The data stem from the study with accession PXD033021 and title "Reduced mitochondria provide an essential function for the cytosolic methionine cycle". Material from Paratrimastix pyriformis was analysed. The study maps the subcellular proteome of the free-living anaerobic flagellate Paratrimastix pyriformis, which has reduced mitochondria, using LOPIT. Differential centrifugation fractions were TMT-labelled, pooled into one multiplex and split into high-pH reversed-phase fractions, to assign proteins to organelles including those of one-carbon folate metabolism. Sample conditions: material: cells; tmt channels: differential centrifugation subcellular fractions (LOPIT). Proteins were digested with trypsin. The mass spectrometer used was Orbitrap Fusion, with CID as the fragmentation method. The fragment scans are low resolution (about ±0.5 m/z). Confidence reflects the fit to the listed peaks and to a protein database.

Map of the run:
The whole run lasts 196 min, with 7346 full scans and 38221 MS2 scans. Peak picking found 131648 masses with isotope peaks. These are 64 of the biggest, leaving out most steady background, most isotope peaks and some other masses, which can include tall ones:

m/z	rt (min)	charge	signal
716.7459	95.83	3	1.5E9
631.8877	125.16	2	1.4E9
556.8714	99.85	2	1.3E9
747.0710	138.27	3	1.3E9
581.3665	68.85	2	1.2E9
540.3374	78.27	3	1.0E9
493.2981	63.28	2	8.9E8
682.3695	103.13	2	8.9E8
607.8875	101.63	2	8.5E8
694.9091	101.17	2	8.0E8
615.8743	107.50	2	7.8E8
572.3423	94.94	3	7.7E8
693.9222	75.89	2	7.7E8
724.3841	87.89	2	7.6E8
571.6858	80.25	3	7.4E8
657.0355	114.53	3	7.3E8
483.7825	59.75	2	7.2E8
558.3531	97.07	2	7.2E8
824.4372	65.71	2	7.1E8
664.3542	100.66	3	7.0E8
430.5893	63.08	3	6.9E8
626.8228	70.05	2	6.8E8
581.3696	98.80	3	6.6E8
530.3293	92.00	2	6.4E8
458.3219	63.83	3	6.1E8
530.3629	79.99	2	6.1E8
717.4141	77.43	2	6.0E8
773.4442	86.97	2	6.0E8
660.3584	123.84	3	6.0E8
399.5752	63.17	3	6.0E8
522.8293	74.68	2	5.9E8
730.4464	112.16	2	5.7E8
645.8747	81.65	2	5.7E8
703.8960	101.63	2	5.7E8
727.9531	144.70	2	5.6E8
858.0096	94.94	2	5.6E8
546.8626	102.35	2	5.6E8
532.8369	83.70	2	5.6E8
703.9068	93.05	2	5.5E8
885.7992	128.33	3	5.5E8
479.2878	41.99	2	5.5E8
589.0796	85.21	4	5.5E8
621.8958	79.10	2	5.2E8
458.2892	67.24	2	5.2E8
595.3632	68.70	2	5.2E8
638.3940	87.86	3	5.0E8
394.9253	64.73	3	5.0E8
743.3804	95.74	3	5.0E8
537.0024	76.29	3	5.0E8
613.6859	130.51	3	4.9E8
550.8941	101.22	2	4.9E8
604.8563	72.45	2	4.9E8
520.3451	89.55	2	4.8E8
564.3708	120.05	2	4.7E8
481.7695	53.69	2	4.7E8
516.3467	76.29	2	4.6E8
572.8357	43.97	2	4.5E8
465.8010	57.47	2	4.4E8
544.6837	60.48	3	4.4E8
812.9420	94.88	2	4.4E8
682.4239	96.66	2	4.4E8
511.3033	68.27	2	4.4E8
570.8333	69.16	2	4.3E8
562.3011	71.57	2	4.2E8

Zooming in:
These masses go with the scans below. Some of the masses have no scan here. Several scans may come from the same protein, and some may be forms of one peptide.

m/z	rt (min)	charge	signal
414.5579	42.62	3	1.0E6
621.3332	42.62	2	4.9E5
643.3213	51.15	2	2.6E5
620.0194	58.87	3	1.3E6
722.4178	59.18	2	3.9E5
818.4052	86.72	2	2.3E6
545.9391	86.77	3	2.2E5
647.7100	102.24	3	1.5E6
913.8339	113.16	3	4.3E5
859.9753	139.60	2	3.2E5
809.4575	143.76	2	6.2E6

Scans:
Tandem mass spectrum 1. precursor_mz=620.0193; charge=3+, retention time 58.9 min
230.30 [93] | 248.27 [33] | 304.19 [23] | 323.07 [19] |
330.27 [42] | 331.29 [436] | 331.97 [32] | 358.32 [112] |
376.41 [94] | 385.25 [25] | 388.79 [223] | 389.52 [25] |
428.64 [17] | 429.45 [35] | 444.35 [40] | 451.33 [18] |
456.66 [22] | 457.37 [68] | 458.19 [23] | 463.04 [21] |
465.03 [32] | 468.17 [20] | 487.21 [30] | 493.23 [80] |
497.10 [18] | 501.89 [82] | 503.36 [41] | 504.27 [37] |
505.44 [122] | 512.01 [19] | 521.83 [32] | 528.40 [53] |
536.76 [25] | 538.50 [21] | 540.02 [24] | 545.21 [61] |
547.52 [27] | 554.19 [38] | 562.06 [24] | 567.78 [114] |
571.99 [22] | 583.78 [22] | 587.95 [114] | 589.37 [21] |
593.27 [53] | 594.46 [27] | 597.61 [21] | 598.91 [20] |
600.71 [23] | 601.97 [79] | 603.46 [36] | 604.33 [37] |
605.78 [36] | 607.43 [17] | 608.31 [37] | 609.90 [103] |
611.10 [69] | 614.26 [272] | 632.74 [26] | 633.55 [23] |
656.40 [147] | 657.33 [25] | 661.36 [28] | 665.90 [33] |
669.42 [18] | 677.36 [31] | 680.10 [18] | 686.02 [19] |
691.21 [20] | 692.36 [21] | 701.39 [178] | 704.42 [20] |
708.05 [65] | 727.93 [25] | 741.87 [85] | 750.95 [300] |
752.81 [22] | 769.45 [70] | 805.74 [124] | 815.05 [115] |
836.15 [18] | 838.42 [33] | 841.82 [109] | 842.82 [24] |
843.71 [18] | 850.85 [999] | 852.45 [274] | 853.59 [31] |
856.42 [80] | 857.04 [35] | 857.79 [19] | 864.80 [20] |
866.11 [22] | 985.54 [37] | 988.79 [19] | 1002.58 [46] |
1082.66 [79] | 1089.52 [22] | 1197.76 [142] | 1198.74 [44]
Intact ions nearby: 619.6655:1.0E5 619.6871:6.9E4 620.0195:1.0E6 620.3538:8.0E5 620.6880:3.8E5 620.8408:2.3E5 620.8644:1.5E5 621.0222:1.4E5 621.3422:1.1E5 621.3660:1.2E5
Proposed sequence: (+229.16)-QVAQLSPEDREK(+229.16) (confidence 0.99)
Source protein: protein-tyrosine-phosphatase (PAPYR_1863, A0ABQ8UYB5)
Annotated peaks: 330.27 a1, 331.29 y3^2, 358.32 b1 or y1-H2O, 376.41 y1, 388.79 y4^2, 457.37 b2, 458.19 b2 M+1, 501.89 y6^2, 505.44 y2, 528.40 b3, 601.97 y8^2, 614.26 parent-H2O^3, 656.40 b4, 657.33 b4 M+1, 661.36 y3, 665.90 y9^2, 701.39 y10^2, 741.87 b11^2, 750.95 y11^2, 769.45 b5, 856.42 b6, 1002.58 y6, 1082.66 b8, 1089.52 y7, 1197.76 b9, 1198.74 b9 M+1

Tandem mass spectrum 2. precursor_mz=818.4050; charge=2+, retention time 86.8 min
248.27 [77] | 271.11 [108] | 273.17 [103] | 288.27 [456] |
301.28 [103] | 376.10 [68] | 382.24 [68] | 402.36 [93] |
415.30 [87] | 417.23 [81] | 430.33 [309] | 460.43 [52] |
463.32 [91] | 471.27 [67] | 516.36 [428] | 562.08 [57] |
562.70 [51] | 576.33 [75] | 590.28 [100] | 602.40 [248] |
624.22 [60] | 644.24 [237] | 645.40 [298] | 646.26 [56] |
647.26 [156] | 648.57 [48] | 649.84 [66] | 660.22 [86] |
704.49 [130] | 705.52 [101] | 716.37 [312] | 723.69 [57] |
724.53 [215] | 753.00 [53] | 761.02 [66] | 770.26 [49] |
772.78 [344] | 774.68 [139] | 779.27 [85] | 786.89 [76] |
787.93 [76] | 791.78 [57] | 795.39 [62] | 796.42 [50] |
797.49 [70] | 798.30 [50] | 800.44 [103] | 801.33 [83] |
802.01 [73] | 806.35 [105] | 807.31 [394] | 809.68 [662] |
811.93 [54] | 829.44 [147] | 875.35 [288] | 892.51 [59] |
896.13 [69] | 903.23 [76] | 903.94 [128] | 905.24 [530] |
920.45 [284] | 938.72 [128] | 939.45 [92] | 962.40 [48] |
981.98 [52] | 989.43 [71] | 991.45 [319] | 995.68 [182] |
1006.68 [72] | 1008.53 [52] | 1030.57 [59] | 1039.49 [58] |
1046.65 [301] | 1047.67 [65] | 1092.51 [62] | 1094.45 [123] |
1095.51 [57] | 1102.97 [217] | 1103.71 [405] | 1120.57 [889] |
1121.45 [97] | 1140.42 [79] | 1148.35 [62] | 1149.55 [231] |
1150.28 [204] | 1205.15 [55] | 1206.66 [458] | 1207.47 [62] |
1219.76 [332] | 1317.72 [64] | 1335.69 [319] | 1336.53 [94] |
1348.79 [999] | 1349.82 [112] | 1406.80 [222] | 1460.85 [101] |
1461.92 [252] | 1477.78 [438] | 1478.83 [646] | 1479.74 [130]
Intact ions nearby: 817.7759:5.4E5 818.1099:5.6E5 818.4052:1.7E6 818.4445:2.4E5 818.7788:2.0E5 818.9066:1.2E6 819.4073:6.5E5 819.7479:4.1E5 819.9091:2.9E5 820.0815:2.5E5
Proposed sequence: (+229.16)-AEC(+57.02)GC(+57.02)LAEVELR (confidence 0.99)
Source protein: Translocase of outer mitochondrial membrane 40 (PAPYR_2518, A0ABQ8URW3)
Annotated peaks: 273.17 a1, 288.27 y2, 301.28 b1, 402.36 a2, 415.30 y7^2, 417.23 y3, 430.33 b2, 516.36 y4, 590.28 b3, 645.40 y5, 646.26 y5 M+1, 647.26 b4, 716.37 y6, 807.31 b5, 809.68 parent-H2O^2, 829.44 y7, 892.51 a6, 920.45 b6, 991.45 b7, 1046.65 y9, 1047.67 y9 M+1, 1120.57 b8, 1121.45 b8 M+1, 1206.66 y10, 1207.47 y10 M+1, 1219.76 b9, 1317.72 y11-H2O, 1335.69 y11, 1336.53 y11 M+1, 1348.79 b10, 1349.82 b10 M+1

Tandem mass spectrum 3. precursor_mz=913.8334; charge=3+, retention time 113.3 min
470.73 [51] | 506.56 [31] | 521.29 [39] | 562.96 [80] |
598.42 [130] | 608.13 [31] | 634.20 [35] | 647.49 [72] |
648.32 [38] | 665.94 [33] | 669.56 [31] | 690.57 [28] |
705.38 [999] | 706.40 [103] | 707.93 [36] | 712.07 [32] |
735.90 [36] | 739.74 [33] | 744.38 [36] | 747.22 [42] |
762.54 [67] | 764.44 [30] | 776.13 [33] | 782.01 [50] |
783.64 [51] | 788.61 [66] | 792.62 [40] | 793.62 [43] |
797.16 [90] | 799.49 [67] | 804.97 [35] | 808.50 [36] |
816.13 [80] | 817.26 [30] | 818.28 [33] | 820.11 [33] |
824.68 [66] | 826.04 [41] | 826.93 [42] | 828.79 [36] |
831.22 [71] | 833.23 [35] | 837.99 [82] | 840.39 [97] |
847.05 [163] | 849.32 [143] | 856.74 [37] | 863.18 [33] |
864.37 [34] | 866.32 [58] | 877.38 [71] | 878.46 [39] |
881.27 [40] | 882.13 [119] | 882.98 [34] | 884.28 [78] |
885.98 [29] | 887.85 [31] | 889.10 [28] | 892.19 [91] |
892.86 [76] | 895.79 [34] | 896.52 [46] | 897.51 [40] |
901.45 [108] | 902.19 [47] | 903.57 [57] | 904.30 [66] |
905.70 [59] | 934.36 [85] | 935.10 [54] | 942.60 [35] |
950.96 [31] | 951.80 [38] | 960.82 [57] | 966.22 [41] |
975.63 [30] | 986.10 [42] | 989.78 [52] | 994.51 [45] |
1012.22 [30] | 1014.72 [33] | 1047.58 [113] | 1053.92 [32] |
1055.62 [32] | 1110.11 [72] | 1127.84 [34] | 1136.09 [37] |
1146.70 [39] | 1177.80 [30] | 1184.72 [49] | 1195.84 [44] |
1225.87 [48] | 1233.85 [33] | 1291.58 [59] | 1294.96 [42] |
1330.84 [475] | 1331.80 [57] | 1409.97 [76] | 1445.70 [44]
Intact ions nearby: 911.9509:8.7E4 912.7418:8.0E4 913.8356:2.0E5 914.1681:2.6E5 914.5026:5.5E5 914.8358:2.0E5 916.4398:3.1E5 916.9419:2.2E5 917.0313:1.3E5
Proposed sequence: (+229.16)-SIRPEQAIAVDPSVLGDQLGTSTR (confidence 0.99)
Source protein: Uncharacterized protein (PAPYR_2287, A0ABQ8UUN0)
Annotated peaks: 521.29 y5, 562.96 b8^2, 598.42 b9^2, 705.38 b11^2, 762.54 y7, 837.99 b14-H2O^2, 847.05 b14^2, 934.36 y9, 1047.58 y10, 1195.84 b9, 1233.85 y12, 1294.96 b10, 1330.84 y13, 1331.80 y13 M+1, 1409.97 b11, 1445.70 y14

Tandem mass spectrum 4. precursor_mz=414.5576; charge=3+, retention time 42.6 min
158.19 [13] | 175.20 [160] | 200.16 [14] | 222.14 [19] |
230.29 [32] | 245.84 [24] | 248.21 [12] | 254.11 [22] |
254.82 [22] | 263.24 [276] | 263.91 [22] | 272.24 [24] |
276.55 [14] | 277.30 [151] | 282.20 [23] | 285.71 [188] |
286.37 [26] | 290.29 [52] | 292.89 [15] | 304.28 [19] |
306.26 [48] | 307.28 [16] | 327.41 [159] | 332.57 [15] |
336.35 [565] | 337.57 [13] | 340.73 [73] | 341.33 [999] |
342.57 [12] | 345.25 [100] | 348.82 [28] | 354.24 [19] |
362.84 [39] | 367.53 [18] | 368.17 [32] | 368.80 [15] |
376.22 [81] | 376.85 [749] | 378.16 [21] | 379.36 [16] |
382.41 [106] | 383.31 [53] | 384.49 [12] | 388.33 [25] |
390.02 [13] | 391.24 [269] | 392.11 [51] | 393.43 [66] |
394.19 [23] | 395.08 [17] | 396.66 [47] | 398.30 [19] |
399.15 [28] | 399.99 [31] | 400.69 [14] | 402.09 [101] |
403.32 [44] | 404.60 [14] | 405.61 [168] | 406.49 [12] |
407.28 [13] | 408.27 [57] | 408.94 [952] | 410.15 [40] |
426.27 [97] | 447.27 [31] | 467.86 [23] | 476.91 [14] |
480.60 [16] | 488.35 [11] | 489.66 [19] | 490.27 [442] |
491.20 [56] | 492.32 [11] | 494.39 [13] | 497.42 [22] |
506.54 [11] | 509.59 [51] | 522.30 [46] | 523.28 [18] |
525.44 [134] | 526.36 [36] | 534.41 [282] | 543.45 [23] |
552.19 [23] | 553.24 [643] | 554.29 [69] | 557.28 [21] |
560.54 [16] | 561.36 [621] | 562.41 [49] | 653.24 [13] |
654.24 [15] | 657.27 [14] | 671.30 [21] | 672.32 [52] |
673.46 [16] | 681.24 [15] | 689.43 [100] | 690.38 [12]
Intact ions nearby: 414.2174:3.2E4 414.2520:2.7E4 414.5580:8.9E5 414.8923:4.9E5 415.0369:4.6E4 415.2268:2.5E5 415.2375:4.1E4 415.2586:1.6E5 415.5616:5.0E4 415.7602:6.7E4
Proposed sequence: (+229.16)-WHQAVTDR (confidence 0.99)
Source protein: Translocase of outer mitochondrial membrane 40 (PAPYR_2518, A0ABQ8URW3)
Annotated peaks: 175.20 y1, 277.30 b2^2, 336.35 y6-H2O^2, 341.33 b3^2, 345.25 y6^2, 376.85 b4^2, 388.33 a1, 391.24 y3, 392.11 y3 M+1, 408.94 parent-H2O^3, 426.27 b5^2, 490.27 y4, 491.20 y4 M+1, 525.44 b7-H2O^2 or a2, 534.41 b7^2, 553.24 b2, 554.29 b2 M+1, 561.36 y5, 562.41 y5 M+1, 689.43 y6, 690.38 y6 M+1

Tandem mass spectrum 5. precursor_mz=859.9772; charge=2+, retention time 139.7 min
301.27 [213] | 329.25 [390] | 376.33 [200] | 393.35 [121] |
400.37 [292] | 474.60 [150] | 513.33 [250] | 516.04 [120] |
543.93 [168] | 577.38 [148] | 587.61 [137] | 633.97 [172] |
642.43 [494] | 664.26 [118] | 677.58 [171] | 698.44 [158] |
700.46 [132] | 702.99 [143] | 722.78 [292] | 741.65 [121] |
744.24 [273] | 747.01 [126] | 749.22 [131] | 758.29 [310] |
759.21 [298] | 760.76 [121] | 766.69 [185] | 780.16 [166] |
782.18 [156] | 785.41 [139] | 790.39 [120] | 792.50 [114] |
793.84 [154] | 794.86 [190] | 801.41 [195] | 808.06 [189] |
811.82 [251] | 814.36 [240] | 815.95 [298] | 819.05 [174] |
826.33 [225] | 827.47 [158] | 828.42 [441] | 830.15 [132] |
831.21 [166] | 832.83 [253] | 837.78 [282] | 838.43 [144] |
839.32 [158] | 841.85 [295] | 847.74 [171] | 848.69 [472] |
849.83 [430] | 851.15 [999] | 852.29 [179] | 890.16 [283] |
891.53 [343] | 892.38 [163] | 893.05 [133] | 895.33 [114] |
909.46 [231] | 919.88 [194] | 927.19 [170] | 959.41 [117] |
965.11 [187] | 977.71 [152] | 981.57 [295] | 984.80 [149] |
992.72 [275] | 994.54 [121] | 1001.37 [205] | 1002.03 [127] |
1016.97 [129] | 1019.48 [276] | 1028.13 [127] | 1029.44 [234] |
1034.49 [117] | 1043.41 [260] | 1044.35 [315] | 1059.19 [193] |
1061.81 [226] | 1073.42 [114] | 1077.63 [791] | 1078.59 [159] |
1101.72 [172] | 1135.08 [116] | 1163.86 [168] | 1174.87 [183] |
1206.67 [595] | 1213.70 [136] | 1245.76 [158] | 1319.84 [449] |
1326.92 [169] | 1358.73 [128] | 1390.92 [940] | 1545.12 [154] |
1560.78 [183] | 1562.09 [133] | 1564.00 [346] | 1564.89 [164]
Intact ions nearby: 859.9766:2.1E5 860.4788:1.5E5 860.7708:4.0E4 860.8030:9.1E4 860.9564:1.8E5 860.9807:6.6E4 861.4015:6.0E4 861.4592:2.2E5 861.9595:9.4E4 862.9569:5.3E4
Proposed sequence: (+229.16)-VALEWTNMASLVR (confidence 0.99)
Source protein: Transport protein particle (TRAPP) component (PAPYR_4871, A0ABQ8UJB8)
Annotated peaks: 301.27 a1, 329.25 b1, 400.37 b2, 513.33 b3, 642.43 b4, 790.39 y7, 828.42 b5, 851.15 parent-H2O^2, 891.53 y8, 892.38 y8 M+1, 1077.63 y9, 1078.59 y9 M+1, 1206.67 y10, 1245.76 b9, 1319.84 y11, 1390.92 y12

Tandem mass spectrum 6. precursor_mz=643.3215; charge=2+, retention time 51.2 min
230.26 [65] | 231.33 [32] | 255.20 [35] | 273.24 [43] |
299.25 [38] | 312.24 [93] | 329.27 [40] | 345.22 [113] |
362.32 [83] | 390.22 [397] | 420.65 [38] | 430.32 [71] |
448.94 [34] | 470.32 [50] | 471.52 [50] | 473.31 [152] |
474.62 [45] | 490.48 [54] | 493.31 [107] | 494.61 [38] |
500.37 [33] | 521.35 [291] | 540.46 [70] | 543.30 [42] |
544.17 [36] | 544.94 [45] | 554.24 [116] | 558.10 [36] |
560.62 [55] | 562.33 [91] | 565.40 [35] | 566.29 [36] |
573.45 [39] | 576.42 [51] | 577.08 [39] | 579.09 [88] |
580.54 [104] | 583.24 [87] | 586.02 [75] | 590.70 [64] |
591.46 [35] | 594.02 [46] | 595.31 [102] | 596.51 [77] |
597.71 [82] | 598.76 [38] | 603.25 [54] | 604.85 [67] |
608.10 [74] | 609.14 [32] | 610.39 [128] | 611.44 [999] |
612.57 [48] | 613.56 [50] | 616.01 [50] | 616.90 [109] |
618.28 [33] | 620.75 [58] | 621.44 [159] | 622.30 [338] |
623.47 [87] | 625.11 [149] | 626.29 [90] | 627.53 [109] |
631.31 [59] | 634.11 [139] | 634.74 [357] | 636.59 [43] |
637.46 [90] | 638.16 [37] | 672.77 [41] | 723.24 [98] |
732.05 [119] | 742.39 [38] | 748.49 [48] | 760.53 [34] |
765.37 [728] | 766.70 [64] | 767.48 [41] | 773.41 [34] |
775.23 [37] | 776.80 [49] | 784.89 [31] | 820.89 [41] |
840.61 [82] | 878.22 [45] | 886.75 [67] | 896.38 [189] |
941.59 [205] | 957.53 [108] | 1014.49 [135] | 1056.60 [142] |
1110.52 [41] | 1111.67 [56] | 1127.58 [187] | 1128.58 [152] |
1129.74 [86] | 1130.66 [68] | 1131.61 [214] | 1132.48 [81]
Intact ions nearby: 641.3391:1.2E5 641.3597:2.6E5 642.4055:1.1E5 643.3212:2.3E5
Proposed sequence: (+229.16)-C(+57.02)MPGGPQGPR (confidence 0.99)
Source protein: CUB domain-containing protein (PAPYR_4106, A0ABQ8UKI4)
Annotated peaks: 255.20 y2-NH3, 312.24 y3-NH3, 329.27 y3, 362.32 a1, 390.22 b1, 493.31 a2, 521.35 b2, 554.24 y5, 611.44 y6, 612.57 y6 M+1, 618.28 b3, 634.74 parent-H2O^2, 748.49 y8-NH3, 765.37 y8, 896.38 y9, 957.53 b7, 1014.49 b8, 1111.67 b9

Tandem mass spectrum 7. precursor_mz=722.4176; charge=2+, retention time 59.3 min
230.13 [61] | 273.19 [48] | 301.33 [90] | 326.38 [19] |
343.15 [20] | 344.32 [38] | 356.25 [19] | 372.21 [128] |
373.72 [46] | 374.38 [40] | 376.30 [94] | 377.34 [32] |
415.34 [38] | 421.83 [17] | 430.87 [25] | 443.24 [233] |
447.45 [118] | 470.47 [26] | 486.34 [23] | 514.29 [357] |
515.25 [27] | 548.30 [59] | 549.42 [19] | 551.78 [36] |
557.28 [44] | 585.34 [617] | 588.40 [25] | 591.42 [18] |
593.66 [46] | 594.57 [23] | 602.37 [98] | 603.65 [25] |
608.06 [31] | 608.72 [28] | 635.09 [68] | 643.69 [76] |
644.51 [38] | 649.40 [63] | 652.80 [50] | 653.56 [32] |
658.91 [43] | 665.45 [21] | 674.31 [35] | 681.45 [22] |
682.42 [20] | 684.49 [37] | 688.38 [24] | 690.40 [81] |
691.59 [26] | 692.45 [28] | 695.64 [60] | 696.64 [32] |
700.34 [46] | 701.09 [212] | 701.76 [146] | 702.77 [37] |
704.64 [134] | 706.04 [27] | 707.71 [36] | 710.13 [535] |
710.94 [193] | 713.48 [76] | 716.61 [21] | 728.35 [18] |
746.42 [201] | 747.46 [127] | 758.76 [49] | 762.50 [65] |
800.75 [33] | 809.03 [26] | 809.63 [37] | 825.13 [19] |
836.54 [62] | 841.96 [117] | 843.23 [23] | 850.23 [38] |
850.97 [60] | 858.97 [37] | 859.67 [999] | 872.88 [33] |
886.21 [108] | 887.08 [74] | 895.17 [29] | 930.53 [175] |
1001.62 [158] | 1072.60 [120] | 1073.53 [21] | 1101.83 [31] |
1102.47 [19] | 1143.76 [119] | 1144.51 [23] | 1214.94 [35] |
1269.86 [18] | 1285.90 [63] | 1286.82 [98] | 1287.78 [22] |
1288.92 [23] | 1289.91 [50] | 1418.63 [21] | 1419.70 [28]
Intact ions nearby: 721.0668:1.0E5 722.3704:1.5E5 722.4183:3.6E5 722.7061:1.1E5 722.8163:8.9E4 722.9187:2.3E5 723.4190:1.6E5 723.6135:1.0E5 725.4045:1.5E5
Proposed sequence: (+229.16)-AAAAAPPGPPAPAR (confidence 0.99)
Source protein: Phosphatidylinositol N-acetylglucosaminyltransferase subunit Q (PAPYR_1965, A0ABQ8USU6)
Annotated peaks: 273.19 a1, 301.33 b1, 343.15 y3, 344.32 a2, 372.21 b2, 415.34 a3, 443.24 b3, 486.34 a4, 514.29 b4, 515.25 b4 M+1, 557.28 a5, 585.34 b5, 762.50 y8, 836.54 b8, 859.67 y9, 930.53 y10, 1001.62 y11, 1072.60 y12, 1073.53 y12 M+1, 1143.76 y13

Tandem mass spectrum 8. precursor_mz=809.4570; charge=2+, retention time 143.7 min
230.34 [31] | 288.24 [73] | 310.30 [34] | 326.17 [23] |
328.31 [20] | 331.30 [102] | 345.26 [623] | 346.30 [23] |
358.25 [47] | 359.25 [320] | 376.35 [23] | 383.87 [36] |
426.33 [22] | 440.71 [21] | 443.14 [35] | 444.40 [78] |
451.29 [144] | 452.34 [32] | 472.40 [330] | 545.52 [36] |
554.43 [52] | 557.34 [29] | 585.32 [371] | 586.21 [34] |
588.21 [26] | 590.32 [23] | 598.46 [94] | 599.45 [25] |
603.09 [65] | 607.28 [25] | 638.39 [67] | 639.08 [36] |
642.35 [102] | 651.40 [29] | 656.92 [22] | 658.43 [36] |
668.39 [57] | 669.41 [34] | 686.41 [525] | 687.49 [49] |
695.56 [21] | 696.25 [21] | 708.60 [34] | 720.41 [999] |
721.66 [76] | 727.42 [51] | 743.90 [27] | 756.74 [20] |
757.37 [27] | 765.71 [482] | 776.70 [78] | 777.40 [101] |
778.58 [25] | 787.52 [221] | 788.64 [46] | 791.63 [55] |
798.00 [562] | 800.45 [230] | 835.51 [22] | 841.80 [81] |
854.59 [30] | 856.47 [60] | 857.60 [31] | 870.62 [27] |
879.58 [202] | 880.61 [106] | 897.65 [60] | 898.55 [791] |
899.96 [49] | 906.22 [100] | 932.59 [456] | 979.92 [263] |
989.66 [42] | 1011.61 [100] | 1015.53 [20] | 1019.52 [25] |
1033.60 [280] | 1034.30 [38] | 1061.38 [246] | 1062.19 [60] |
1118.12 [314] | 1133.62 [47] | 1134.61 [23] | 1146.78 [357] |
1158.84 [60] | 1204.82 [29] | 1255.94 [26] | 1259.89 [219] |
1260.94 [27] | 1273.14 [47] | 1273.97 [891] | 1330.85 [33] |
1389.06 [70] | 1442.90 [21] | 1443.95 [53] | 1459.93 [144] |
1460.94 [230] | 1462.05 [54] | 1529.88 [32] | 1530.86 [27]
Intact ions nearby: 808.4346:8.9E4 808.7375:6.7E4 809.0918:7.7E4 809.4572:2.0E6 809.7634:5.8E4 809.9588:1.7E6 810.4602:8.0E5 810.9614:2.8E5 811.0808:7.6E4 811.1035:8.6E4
Proposed sequence: (+229.16)-EILTPDLFDGLR (confidence 0.99)
Source protein: Translocase of outer mitochondrial membrane 40 (PAPYR_2518, A0ABQ8URW3)
Annotated peaks: 288.24 y2, 328.31 y3-NH3, 331.30 a1, 345.26 y3, 359.25 b1, 444.40 a2, 472.40 b2, 557.34 a3, 585.32 b3, 586.21 b3 M+1, 590.32 y5-NH3, 607.28 y5, 658.43 a4, 668.39 b4-H2O, 686.41 b4, 687.49 b4 M+1, 720.41 y6, 765.71 b5-H2O, 800.45 parent-H2O^2, 835.51 y7, 898.55 b6, 932.59 y8, 1011.61 b7, 1015.53 y9-H2O, 1033.60 y9, 1146.78 y10, 1158.84 b8, 1259.89 y11, 1260.94 y11 M+1, 1273.97 b9, 1330.85 b10, 1443.95 b11

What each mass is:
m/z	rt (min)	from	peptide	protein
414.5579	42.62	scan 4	(+229.16)-WHQAVTDR	Translocase of outer mitochondrial membrane 40 (A0ABQ8URW3)
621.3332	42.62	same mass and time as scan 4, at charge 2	(+229.16)-WHQAVTDR	Translocase of outer mitochondrial membrane 40 (A0ABQ8URW3)
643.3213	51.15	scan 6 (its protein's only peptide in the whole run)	(+229.16)-C(+57.02)MPGGPQGPR	CUB domain-containing protein (A0ABQ8UKI4) (rests on one peptide)
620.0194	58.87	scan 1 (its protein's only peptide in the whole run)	(+229.16)-QVAQLSPEDREK(+229.16)	protein-tyrosine-phosphatase (A0ABQ8UYB5) (rests on one peptide)
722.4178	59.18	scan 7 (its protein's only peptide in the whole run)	(+229.16)-AAAAAPPGPPAPAR	Phosphatidylinositol N-acetylglucosaminyltransferase subunit Q (A0ABQ8USU6) (rests on one peptide)
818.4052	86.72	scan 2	(+229.16)-AEC(+57.02)GC(+57.02)LAEVELR	Translocase of outer mitochondrial membrane 40 (A0ABQ8URW3)
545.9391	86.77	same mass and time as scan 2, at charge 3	(+229.16)-AEC(+57.02)GC(+57.02)LAEVELR	Translocase of outer mitochondrial membrane 40 (A0ABQ8URW3)
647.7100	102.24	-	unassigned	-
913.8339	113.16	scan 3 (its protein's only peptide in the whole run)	(+229.16)-SIRPEQAIAVDPSVLGDQLGTSTR	Uncharacterized protein (A0ABQ8UUN0) (rests on one peptide)
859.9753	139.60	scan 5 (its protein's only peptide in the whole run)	(+229.16)-VALEWTNMASLVR	Transport protein particle (TRAPP) component (A0ABQ8UJB8) (rests on one peptide)
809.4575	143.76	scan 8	(+229.16)-EILTPDLFDGLR	Translocase of outer mitochondrial membrane 40 (A0ABQ8URW3)

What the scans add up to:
- Scans 2, 4 and 8: 3 peptides of Translocase of outer mitochondrial membrane 40 (PAPYR_2518, A0ABQ8URW3). These scans cover residues 26-37, 113-124 and 144-151 of its 281 residues.